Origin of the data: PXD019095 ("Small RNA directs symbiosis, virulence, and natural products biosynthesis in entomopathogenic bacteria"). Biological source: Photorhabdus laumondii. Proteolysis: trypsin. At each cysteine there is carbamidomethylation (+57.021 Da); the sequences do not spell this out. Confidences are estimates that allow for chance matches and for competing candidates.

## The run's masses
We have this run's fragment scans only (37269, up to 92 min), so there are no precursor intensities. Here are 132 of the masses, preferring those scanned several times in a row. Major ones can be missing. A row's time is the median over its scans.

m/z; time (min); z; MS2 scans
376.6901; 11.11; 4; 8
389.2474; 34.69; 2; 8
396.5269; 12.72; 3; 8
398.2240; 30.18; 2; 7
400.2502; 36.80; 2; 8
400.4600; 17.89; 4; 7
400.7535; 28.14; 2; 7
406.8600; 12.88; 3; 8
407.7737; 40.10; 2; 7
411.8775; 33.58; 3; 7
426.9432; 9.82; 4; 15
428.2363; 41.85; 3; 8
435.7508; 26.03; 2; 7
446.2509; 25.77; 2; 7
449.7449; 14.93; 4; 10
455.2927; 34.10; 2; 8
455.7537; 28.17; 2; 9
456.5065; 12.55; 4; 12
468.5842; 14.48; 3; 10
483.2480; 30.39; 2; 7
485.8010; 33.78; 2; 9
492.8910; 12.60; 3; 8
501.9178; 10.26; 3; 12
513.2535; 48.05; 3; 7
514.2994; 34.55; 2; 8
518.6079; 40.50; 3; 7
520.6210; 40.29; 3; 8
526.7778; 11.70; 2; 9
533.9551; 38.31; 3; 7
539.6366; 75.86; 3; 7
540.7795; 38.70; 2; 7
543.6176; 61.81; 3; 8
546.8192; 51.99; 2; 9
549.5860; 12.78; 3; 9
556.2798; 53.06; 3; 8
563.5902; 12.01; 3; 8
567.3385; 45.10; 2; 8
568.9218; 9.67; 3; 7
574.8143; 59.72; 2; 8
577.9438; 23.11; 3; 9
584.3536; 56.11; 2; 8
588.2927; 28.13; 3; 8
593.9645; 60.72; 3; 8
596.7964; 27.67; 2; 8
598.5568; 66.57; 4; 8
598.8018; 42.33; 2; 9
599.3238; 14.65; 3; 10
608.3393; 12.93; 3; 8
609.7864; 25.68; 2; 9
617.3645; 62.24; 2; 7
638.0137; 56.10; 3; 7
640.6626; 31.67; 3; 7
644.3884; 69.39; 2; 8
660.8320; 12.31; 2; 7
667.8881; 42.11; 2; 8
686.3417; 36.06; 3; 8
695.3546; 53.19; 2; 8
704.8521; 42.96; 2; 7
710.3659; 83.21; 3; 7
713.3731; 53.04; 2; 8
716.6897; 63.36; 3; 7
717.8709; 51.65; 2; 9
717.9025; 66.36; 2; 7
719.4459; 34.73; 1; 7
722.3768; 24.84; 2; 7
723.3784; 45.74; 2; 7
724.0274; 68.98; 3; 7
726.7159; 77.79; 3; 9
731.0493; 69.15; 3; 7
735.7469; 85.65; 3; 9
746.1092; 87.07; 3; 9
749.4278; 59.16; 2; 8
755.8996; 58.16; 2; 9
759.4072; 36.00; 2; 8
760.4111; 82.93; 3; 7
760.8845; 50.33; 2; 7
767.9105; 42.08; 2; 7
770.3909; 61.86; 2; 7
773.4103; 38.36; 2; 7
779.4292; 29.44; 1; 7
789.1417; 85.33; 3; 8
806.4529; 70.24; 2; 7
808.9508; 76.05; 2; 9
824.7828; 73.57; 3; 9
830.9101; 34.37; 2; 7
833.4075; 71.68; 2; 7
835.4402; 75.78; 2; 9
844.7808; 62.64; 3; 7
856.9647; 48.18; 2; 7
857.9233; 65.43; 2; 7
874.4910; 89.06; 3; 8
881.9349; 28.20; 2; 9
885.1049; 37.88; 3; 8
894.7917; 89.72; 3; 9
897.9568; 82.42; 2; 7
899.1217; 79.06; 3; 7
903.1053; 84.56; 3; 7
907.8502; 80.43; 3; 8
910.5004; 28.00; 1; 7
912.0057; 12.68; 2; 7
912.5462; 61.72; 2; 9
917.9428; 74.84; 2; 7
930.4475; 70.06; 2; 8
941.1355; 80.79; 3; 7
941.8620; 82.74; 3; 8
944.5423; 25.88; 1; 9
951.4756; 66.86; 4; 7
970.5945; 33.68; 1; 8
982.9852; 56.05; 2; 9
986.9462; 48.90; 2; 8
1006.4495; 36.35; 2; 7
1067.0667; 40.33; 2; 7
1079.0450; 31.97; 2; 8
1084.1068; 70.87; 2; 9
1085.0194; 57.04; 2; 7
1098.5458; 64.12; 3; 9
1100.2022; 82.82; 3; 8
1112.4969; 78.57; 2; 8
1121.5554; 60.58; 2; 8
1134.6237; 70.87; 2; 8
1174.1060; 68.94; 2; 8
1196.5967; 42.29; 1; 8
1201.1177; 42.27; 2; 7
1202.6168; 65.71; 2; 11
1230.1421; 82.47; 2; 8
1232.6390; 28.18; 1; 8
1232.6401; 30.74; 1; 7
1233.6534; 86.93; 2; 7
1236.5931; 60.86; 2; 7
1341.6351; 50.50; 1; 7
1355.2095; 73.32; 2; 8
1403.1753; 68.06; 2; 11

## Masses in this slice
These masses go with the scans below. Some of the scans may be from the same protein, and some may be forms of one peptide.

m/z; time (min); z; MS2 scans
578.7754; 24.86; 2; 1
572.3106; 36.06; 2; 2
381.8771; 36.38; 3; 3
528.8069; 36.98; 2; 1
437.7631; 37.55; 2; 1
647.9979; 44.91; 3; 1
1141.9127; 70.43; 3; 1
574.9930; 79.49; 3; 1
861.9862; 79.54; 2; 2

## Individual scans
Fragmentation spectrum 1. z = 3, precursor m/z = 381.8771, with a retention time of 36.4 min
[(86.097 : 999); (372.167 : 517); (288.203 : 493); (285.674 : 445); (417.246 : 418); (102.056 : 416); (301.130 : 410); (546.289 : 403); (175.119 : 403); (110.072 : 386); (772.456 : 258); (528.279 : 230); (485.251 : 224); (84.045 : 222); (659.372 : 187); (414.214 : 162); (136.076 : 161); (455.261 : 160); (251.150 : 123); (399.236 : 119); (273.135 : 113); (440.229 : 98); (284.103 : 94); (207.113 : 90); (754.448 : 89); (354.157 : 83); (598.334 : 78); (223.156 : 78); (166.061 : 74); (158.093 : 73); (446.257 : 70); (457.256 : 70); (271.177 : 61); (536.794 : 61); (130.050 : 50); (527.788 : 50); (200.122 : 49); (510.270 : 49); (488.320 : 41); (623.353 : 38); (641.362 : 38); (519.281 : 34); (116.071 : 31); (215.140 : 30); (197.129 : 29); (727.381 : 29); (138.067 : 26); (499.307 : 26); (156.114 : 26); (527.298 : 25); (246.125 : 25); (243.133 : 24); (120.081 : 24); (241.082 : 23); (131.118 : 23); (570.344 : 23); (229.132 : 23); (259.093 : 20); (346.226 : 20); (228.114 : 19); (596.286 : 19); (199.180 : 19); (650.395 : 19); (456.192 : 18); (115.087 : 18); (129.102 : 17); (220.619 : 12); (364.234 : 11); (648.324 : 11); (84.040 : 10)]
Putative IDs: {"AYHLLEELR": "99%"}
Fragment matches: 86.097 -> imm L/I, 372.167 -> b3, 288.203 -> y2, 417.246 -> y3, 102.056 -> imm E, 301.130 -> int. YH, 546.289 -> y4, 175.119 -> y1, 110.072 -> imm H, 772.456 -> y6, 528.279 -> y4-H2O, 485.251 -> b4, 84.045 -> imm E-H2O, 659.372 -> y5, 414.214 -> int. YHL, 136.076 -> imm Y, 455.261 -> y7^2, 251.150 -> int. HL, 399.236 -> y3-H2O, 273.135 -> int. YH-CO, 207.113 -> a2, 754.448 -> y6-H2O, 354.157 -> b3-H2O, 598.334 -> b5, 223.156 -> int. HL-CO, 158.093 -> y1-NH3, 446.257 -> y7-H2O^2, 457.256 -> a4, 271.177 -> y2-NH3, 536.794 -> y8^2, 527.788 -> y8-H2O^2, 200.122 -> y3-H2O^2, 641.362 -> y5-H2O, 215.140 -> int. LE-CO, 727.381 -> b6, 527.298 -> int. YHLL, 243.133 -> int. LE, 241.082 -> int. EE-H2O, 570.344 -> a5, 259.093 -> int. EE, 364.234 -> int. HLL

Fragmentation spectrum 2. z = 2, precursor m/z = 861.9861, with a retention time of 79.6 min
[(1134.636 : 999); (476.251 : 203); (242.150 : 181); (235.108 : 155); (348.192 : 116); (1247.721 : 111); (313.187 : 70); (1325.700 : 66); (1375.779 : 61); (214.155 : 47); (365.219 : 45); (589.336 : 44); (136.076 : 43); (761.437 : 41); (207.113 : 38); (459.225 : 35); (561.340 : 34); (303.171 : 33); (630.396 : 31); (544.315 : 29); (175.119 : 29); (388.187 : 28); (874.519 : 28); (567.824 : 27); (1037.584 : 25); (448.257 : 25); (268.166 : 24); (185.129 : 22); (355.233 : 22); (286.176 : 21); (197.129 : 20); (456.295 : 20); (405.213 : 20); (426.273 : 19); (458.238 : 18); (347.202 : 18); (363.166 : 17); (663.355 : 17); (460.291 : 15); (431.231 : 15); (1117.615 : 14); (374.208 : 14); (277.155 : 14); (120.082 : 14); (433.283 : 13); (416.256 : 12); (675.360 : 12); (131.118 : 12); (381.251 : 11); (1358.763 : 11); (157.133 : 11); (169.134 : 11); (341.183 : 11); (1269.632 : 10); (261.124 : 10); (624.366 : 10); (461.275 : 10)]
Putative IDs: {"YAIQIPYLMGLIATR": "99%"}
Fragment matches: 1134.636 -> y10, 476.251 -> b4, 242.150 -> int. IQ, 235.108 -> b2, 348.192 -> b3, 1247.721 -> y11, 313.187 -> int. AIQ, 1375.779 -> y12, 214.155 -> int. IQ-CO, 589.336 -> b5, 136.076 -> imm Y, 761.437 -> y7, 207.113 -> a2, 459.225 -> b4-NH3, 561.340 -> a5, 630.396 -> y6, 175.119 -> y1, 874.519 -> y8, 567.824 -> y10^2, 1037.584 -> y9, 448.257 -> a4, 268.166 -> int. IAT-H2O, 185.129 -> int. AI, 355.233 -> int. IQI, 286.176 -> int. IAT, 426.273 -> int. AIQI, 458.238 -> b4-H2O, 347.202 -> y3, 460.291 -> y4, 1117.615 -> y10-NH3, 374.208 -> int. IPY, 277.155 -> int. YL, 675.360 -> int. PYLMGL, 1358.763 -> b12-H2O, 157.133 -> int. AI-CO, 261.124 -> int. PY, 624.366 -> y11^2

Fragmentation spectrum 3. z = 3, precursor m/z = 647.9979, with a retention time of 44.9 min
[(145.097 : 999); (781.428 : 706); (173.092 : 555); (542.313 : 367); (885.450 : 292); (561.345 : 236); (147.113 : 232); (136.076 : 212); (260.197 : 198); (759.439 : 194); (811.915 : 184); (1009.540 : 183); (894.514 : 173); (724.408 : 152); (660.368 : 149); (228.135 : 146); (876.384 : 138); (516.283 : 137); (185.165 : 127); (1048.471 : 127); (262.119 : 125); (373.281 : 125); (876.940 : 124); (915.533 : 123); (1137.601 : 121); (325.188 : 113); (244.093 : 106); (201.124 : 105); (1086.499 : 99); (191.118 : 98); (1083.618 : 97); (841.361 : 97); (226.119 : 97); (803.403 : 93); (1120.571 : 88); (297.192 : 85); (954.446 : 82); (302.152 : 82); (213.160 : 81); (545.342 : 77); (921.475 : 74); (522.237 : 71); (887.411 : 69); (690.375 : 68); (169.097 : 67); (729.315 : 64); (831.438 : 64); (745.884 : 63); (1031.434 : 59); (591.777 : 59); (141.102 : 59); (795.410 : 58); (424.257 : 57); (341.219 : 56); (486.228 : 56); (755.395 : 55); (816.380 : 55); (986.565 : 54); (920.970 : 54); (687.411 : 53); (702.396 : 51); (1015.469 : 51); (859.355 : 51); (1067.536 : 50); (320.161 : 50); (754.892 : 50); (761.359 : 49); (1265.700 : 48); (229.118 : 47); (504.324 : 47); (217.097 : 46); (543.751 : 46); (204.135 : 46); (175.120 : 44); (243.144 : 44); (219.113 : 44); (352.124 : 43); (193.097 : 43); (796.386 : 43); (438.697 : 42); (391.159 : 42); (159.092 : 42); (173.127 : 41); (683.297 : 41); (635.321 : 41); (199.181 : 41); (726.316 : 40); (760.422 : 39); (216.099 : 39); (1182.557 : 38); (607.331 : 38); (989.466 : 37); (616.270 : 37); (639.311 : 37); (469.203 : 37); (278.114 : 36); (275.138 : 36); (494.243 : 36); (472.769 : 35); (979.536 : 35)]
Putative IDs: {"TAFNENKQDLGYGMLLK": "99%"}
Fragment matches: 145.097 -> a2, 781.428 -> y7, 173.092 -> b2, 885.450 -> y15^2, 561.345 -> y5, 147.113 -> y1, 136.076 -> imm Y, 260.197 -> y2, 811.915 -> y14^2, 1009.540 -> y9, 894.514 -> y8, 724.408 -> y6, 1048.471 -> b9, 262.119 -> int. FN, 373.281 -> y3, 876.940 -> y15-NH3^2, 1137.601 -> y10, 244.093 -> int. NE, 201.124 -> int. DL-CO, 191.118 -> int. AF-CO, 803.403 -> y14-NH3^2, 1120.571 -> y10-NH3, 302.152 -> b3-H2O, 921.475 -> y16^2 isotope, 690.375 -> y12^2, 745.884 -> y13-H2O^2, 486.228 -> int. NENK, 755.395 -> y13^2 isotope, 920.970 -> y16^2, 320.161 -> b3, 754.892 -> y13^2, 1265.700 -> y11, 229.118 -> int. DL, 504.324 -> y4, 243.144 -> int. NK, 219.113 -> int. AF, 391.159 -> int. FNE, 216.099 -> int. NE-CO, 278.114 -> int. GYG

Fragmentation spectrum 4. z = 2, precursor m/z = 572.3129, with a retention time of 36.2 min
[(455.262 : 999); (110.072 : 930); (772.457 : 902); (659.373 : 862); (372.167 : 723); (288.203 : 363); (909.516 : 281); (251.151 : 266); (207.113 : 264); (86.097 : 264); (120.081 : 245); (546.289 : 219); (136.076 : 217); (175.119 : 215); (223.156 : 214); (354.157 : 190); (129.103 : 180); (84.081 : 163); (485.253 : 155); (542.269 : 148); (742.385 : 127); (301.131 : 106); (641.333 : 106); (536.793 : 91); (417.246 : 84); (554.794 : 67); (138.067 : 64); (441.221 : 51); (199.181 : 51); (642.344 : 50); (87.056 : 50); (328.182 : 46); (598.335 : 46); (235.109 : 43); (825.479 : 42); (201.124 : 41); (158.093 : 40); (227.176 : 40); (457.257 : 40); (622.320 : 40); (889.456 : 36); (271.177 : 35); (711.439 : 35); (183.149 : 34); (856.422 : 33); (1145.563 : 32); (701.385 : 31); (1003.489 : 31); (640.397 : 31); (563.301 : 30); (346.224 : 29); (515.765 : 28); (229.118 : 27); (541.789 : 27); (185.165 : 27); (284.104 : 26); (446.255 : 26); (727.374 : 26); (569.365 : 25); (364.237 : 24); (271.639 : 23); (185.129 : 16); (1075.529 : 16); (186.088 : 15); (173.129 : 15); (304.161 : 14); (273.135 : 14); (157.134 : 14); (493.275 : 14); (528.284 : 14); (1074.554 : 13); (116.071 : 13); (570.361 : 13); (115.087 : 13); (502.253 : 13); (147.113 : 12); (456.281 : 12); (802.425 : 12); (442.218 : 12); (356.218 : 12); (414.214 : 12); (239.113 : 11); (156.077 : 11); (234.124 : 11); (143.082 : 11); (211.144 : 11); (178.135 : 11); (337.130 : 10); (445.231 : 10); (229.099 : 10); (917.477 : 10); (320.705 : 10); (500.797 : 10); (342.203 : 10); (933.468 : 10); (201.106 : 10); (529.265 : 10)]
Same neutral mass as scan 1, at another charge and at about the same time. The peaks in common include scan 1's y1, y2, y3, y4, y5, y6, y7^2 and y8^2.
Putative IDs: {"AYHLLEELR": "99%"}
Fragment matches: 455.262 -> y7^2, 110.072 -> imm H, 772.457 -> y6, 659.373 -> y5, 372.167 -> b3, 288.203 -> y2, 909.516 -> y7, 251.151 -> int. HL, 207.113 -> a2, 86.097 -> imm L/I, 546.289 -> y4, 136.076 -> imm Y, 175.119 -> y1, 223.156 -> int. HL-CO, 354.157 -> b3-H2O, 485.253 -> b4, 301.131 -> int. YH, 536.793 -> y8^2, 417.246 -> y3, 199.181 -> int. LL-CO, 642.344 -> y5-NH3, 598.335 -> b5, 235.109 -> b2, 158.093 -> y1-NH3, 227.176 -> int. LL, 457.257 -> a4, 271.177 -> y2-NH3, 856.422 -> b7, 446.255 -> y7-H2O^2, 727.374 -> b6, 364.237 -> int. HLL, 273.135 -> int. YH-CO, 493.275 -> int. HLLE, 528.284 -> y4-H2O, 356.218 -> int. LLE, 414.214 -> int. YHL, 234.124 -> b4-H2O^2, 529.265 -> y4-NH3
Another precursor seems to contribute: KVDLIAANFTVTHER/3 at m/z 571.98, with 304.161 -> y2, 441.221 -> y3, 456.281 -> b4, 542.269 -> y4, 569.365 -> b5, 640.397 -> b6, 641.333 -> y5, 711.439 -> b7, 742.385 -> y6, 825.479 -> b8, 889.456 -> y7, 1003.489 -> y8, 1145.563 -> y10

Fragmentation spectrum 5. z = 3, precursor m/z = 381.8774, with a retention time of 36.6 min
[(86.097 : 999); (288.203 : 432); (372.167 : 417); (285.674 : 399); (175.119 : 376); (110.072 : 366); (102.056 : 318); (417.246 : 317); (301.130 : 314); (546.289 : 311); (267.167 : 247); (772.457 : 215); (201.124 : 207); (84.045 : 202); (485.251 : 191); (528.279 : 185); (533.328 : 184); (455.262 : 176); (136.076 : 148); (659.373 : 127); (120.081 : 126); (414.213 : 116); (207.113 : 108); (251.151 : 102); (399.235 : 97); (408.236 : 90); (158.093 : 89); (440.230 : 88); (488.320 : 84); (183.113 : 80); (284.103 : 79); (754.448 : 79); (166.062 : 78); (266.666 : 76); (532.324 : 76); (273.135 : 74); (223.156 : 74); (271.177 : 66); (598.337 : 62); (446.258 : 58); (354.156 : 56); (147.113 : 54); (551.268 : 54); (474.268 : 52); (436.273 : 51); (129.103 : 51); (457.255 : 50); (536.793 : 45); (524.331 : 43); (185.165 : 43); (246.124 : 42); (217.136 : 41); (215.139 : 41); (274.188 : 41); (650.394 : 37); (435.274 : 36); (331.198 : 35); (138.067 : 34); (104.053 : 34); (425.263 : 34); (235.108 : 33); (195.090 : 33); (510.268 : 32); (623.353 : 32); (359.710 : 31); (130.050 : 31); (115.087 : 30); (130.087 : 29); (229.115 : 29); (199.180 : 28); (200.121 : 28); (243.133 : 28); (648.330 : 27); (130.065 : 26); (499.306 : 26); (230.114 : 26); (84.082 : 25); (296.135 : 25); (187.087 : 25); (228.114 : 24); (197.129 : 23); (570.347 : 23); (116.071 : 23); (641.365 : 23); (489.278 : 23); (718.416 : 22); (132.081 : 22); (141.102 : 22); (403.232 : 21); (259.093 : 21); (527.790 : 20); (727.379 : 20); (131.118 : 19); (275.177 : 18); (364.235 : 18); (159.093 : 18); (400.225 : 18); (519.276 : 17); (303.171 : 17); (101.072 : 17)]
Same neutral mass as scan 4, in a different charge state and at about the same time. The peaks in common include that scan's y1, y2, y3, y4, y5, y6, y7^2 and y8^2.
Putative IDs: {"AYHLLEELR": "99%"}
Fragment matches: 86.097 -> imm L/I, 288.203 -> y2, 372.167 -> b3, 175.119 -> y1, 110.072 -> imm H, 102.056 -> imm E, 417.246 -> y3, 301.130 -> int. YH, 546.289 -> y4, 772.457 -> y6, 84.045 -> imm E-H2O, 485.251 -> b4, 528.279 -> y4-H2O, 455.262 -> y7^2, 136.076 -> imm Y, 659.373 -> y5, 414.213 -> int. YHL, 207.113 -> a2, 251.151 -> int. HL, 399.235 -> y3-H2O, 158.093 -> y1-NH3, 754.448 -> y6-H2O, 273.135 -> int. YH-CO, 223.156 -> int. HL-CO, 271.177 -> y2-NH3, 598.337 -> b5, 446.258 -> y7-H2O^2, 354.156 -> b3-H2O, 457.255 -> a4, 536.793 -> y8^2, 215.139 -> int. LE-CO, 235.108 -> b2, 200.121 -> y3-H2O^2, 243.133 -> int. LE, 570.347 -> a5, 641.365 -> y5-H2O, 259.093 -> int. EE, 527.790 -> y8-H2O^2, 727.379 -> b6, 364.235 -> int. HLL, 159.093 -> y1-NH3 isotope

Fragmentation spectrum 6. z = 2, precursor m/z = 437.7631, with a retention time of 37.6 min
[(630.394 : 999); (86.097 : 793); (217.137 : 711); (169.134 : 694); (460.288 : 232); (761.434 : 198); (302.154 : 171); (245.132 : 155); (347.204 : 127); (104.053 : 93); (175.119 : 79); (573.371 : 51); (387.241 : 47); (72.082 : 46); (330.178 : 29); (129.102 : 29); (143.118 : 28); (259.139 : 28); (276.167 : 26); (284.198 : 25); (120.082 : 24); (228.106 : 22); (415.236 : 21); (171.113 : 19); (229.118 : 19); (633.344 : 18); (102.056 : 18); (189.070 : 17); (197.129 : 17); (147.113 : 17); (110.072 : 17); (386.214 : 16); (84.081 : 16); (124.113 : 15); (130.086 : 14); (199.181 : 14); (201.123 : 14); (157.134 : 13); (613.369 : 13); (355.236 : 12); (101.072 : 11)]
Relative to scan 2, this peptide measures about 848.45 Da lighter. Shared peaks include scan 2's y1, y3, y4, y6 and y7.
Putative IDs: {"LMGLIATR": "99%"}
Fragment matches: 630.394 -> y6, 86.097 -> imm L/I, 217.137 -> a2, 460.288 -> y4, 761.434 -> y7, 302.154 -> b3, 245.132 -> b2, 347.204 -> y3, 104.053 -> imm M, 175.119 -> y1, 573.371 -> y5, 387.241 -> a4, 330.178 -> y3-NH3, 143.118 -> int. GL-CO, 259.139 -> y2-NH3, 276.167 -> y2, 284.198 -> int. GLI, 415.236 -> b4, 171.113 -> int. GL, 189.070 -> int. MG, 613.369 -> y6-NH3, 355.236 -> int. GLIA

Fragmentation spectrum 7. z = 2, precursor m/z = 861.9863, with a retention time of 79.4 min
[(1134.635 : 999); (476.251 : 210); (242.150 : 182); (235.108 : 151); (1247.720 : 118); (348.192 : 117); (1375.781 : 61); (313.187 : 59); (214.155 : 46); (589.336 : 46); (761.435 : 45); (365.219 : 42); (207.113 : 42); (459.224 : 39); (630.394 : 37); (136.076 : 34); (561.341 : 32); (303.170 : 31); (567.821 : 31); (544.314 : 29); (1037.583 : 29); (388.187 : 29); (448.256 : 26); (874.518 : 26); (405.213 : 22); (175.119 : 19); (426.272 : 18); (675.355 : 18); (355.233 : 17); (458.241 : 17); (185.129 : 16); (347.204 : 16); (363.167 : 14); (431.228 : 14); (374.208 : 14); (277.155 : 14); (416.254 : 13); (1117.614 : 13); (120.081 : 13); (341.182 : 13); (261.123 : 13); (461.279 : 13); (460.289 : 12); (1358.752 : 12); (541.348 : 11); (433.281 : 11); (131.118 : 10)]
Same precursor as scan 2 and at about the same time. Recurring here: that scan's y6, y7, y8, y9, y10, y10^2, y11 and y12.
Putative IDs: {"YAIQIPYLMGLIATR": "99%"}
Fragment matches: 1134.635 -> y10, 476.251 -> b4, 242.150 -> int. IQ, 235.108 -> b2, 1247.720 -> y11, 348.192 -> b3, 1375.781 -> y12, 313.187 -> int. AIQ, 214.155 -> int. IQ-CO, 589.336 -> b5, 761.435 -> y7, 207.113 -> a2, 459.224 -> b4-NH3, 630.394 -> y6, 136.076 -> imm Y, 561.341 -> a5, 567.821 -> y10^2, 1037.583 -> y9, 448.256 -> a4, 874.518 -> y8, 175.119 -> y1, 426.272 -> int. AIQI, 675.355 -> int. PYLMGL, 355.233 -> int. IQI, 458.241 -> b4-H2O, 185.129 -> int. AI, 347.204 -> y3, 374.208 -> int. IPY, 277.155 -> int. YL, 1117.614 -> y10-NH3, 261.123 -> int. PY, 460.289 -> y4, 1358.752 -> b12-H2O

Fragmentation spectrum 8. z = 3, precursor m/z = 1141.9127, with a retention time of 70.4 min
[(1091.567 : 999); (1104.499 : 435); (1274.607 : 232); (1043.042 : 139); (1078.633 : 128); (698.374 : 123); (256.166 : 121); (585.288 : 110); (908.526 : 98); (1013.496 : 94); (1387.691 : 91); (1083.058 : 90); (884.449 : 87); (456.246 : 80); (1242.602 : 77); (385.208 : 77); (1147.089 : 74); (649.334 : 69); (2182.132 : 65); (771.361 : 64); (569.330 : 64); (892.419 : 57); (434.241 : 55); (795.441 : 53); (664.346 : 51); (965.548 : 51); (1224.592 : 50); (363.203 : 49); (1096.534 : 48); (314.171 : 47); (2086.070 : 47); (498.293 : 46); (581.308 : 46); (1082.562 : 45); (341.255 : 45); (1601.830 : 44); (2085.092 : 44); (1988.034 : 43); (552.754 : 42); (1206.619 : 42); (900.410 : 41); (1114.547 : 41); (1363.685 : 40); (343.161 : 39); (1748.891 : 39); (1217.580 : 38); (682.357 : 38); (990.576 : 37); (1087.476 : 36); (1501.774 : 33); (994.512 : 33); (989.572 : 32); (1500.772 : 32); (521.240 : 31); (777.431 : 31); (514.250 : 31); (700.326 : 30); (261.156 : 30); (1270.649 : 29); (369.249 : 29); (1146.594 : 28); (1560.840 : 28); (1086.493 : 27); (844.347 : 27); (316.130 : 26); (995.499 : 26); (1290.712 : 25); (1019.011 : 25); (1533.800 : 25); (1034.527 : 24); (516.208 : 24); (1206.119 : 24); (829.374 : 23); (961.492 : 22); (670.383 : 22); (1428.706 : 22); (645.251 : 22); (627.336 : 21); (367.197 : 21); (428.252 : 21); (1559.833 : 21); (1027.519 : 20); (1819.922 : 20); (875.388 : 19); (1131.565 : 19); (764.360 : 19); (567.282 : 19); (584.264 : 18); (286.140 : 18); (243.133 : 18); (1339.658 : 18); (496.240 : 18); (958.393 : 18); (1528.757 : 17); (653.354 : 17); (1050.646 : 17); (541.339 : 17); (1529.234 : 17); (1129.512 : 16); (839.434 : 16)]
Putative IDs: {"LAAIEAEWETQPPPAAFTLIGIPDQDKMENK": "99%"}
Fragment matches: 1091.567 -> y20^2, 1104.499 -> y9, 1274.607 -> y11, 1043.042 -> y19^2, 698.374 -> b7, 256.166 -> b3, 1013.496 -> b9, 1387.691 -> y12, 1083.058 -> y20-NH3^2, 884.449 -> b8, 1242.602 -> b11, 385.208 -> int. AAIE, 1147.089 -> y21-NH3^2, 649.334 -> y5, 2182.132 -> y20, 569.330 -> b6, 892.419 -> y7, 434.241 -> int. PPPAA, 1224.592 -> b11-H2O, 363.203 -> int. PPPA, 1096.534 -> b10-H2O, 314.171 -> int. AIE, 2086.070 -> y19 isotope, 498.293 -> b5, 581.308 -> int. PPPAAF, 1082.562 -> y20-H2O^2, 341.255 -> a4, 1601.830 -> y14, 2085.092 -> y19, 1988.034 -> y18, 552.754 -> y9^2, 1206.619 -> y22^2 isotope, 1114.547 -> b10, 1363.685 -> y24^2, 1748.891 -> y15, 1217.580 -> y10, 1087.476 -> y9-NH3, 1501.774 -> y13 isotope, 994.512 -> y18^2, 1500.772 -> y13, 521.240 -> y4, 261.156 -> y2, 1270.649 -> y23^2, 369.249 -> b4, 1146.594 -> y21-H2O^2, 1086.493 -> y9-H2O, 316.130 -> int. EW, 1034.527 -> y19-NH3^2, 516.208 -> int. EAEW, 1206.119 -> y22^2, 670.383 -> a7, 1819.922 -> y16, 875.388 -> y7-NH3, 764.360 -> y6, 584.264 -> int. PDQDK, 243.133 -> int. IE, 1339.658 -> b12, 541.339 -> a6

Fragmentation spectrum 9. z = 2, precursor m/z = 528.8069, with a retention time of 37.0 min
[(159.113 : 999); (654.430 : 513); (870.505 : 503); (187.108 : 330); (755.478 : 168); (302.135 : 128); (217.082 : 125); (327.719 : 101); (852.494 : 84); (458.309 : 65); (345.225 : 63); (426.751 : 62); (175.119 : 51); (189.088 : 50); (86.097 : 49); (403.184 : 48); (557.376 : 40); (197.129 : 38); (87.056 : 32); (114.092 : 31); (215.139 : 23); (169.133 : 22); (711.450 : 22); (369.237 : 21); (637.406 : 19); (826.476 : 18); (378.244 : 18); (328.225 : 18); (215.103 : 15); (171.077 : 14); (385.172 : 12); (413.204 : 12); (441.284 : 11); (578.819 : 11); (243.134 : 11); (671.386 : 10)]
Putative IDs: {"SVDTPVIGLR": "99%"}
Fragment matches: 159.113 -> a2, 654.430 -> y6, 870.505 -> y8, 187.108 -> b2, 755.478 -> y7, 302.135 -> b3, 217.082 -> int. DT, 327.719 -> y6^2, 852.494 -> y8-H2O, 458.309 -> y4, 345.225 -> y3, 426.751 -> y8-H2O^2, 175.119 -> y1, 189.088 -> int. DT-CO, 86.097 -> imm L/I, 403.184 -> b4, 557.376 -> y5, 197.129 -> int. PV, 169.133 -> int. PV-CO, 369.237 -> y7-H2O^2, 637.406 -> y6-NH3, 378.244 -> y7^2, 328.225 -> y6^2 isotope, 215.103 -> int. VD, 385.172 -> b4-H2O, 413.204 -> int. VDTP, 441.284 -> y4-NH3

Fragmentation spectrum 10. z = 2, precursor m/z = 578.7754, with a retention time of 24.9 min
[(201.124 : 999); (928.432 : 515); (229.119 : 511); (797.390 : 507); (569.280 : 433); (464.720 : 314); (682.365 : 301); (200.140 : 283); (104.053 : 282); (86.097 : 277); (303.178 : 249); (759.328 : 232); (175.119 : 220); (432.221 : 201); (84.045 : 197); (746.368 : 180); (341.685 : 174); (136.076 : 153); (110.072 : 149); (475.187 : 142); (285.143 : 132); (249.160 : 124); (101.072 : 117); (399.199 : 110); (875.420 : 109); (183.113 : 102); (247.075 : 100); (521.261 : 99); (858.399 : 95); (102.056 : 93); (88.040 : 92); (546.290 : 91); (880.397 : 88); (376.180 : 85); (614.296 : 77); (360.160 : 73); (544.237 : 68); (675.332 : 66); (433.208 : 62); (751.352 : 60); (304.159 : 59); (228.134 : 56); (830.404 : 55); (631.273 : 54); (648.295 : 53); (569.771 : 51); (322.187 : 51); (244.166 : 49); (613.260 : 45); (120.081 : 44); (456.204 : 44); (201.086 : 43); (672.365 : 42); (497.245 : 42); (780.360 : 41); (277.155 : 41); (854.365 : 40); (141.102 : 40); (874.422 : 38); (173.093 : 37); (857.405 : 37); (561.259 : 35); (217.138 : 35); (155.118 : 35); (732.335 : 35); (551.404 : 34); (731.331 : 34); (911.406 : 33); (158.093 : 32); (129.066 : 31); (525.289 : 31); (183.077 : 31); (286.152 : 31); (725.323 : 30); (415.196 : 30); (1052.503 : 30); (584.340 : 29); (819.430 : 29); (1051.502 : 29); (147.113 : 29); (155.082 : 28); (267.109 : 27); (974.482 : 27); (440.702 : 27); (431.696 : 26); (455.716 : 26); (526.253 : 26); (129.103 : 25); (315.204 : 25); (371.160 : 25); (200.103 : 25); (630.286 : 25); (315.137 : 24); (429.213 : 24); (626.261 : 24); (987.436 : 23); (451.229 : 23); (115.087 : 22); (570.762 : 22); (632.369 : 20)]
Putative IDs: {"DLMDLHEQR": "99%"}
Fragment matches: 201.124 -> a2, 928.432 -> y7, 229.119 -> b2, 797.390 -> y6, 569.280 -> y4, 464.720 -> y7^2, 682.365 -> y5, 104.053 -> imm M, 86.097 -> imm L/I, 303.178 -> y2, 175.119 -> y1, 432.221 -> y3, 84.045 -> imm E-H2O, 341.685 -> y5^2, 110.072 -> imm H, 475.187 -> b4, 285.143 -> y4^2, 101.072 -> imm Q, 399.199 -> y6^2, 247.075 -> int. MD, 521.261 -> y8^2, 102.056 -> imm E, 88.040 -> a1, 360.160 -> b3, 569.771 -> precursor-H2O^2, 456.204 -> y7-NH3^2, 780.360 -> y6-NH3, 854.365 -> b7, 911.406 -> y7-NH3, 158.093 -> y1-NH3, 286.152 -> y2-NH3, 725.323 -> b6, 415.196 -> y3-NH3, 267.109 -> int. HE, 455.716 -> y7-H2O^2
Another precursor seems to contribute: REEESQVQAELEER/3 at m/z 577.94, with 304.159 -> y2, 433.208 -> y3, 544.237 -> b4, 546.290 -> y4, 631.273 -> b5, 675.332 -> y5, 746.368 -> y6, 759.328 -> b6, 858.399 -> b7, 874.422 -> y7

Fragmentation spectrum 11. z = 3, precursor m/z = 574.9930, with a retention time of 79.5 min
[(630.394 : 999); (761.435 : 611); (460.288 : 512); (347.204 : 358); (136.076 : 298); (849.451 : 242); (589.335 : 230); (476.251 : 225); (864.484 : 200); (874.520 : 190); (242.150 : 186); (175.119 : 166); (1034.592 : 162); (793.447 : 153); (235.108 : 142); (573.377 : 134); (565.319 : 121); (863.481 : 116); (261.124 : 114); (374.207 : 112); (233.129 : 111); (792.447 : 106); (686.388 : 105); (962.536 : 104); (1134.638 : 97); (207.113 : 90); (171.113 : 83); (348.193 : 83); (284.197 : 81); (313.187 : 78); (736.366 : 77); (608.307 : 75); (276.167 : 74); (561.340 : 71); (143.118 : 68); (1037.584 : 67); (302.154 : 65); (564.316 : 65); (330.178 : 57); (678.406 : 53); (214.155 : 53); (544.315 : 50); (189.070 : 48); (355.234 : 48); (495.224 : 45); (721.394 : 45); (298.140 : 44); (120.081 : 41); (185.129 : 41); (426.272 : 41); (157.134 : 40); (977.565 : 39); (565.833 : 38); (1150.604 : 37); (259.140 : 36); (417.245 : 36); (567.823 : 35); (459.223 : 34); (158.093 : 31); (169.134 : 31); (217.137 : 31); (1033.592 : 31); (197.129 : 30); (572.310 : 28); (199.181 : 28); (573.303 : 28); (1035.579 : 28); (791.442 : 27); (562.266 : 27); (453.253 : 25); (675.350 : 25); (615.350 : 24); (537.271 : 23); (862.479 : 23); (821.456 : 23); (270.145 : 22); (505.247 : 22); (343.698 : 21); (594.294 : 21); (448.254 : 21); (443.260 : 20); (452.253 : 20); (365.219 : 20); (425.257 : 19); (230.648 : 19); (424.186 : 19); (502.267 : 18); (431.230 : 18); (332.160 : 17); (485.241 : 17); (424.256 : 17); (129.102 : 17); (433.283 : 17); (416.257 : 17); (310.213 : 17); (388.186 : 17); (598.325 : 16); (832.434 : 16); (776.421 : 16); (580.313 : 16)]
Same neutral mass as scan 2, in a different charge state and at about the same time. Shared peaks include scan 2's y3, y4, y6, y7, y8, y9, y10 and y10^2.
Putative IDs: {"YAIQIPYLMGLIATR": "99%"}
Fragment matches: 630.394 -> y6, 761.435 -> y7, 460.288 -> y4, 347.204 -> y3, 136.076 -> imm Y, 849.451 -> b7, 589.335 -> b5, 476.251 -> b4, 874.520 -> y8, 242.150 -> int. IQ, 175.119 -> y1, 235.108 -> b2, 573.377 -> y5, 261.124 -> int. PY, 374.207 -> int. IPY, 233.129 -> int. PY-CO, 686.388 -> b6, 962.536 -> b8, 1134.638 -> y10, 207.113 -> a2, 171.113 -> int. GL, 348.193 -> b3, 284.197 -> int. GLI, 313.187 -> int. AIQ, 276.167 -> y2, 561.340 -> a5, 143.118 -> int. GL-CO, 1037.584 -> y9, 302.154 -> int. LMG, 330.178 -> b3-H2O, 214.155 -> int. IQ-CO, 189.070 -> int. MG, 355.234 -> int. IQI, 185.129 -> int. AI, 426.272 -> int. AIQI, 157.134 -> int. AI-CO, 1150.604 -> b10, 259.140 -> y2-NH3, 567.823 -> y10^2, 459.223 -> b4-NH3, 158.093 -> y1-NH3, 572.310 -> b5-NH3, 562.266 -> int. PYLMG, 675.350 -> int. PYLMGL, 821.456 -> a7, 505.247 -> int. PYLM, 448.254 -> a4, 443.260 -> y4-NH3, 230.648 -> y4^2, 502.267 -> int. QIPY

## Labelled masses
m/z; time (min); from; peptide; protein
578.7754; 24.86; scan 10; DLMDLHEQR; cydA
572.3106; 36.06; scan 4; AYHLLEELR; cydA
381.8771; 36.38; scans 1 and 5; AYHLLEELR; cydA
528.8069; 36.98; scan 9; SVDTPVIGLR; cydA
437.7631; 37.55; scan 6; LMGLIATR; cydA
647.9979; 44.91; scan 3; TAFNENKQDLGYGMLLK; cydA
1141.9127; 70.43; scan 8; LAAIEAEWETQPPPAAFTLIGIPDQDKMENK; cydA
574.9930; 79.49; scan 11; YAIQIPYLMGLIATR; cydA
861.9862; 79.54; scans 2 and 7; YAIQIPYLMGLIATR; cydA

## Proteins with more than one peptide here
- Scans 1, 2, 3, 4, 5, 6, 7, 8, 9, 10 and 11: 7 peptides of Cytochrome ubiquinol oxidase subunit I (cydA, A0A6L9JN23). These scans cover residues 253-317, 324-332 and 342-358 of its 522 residues.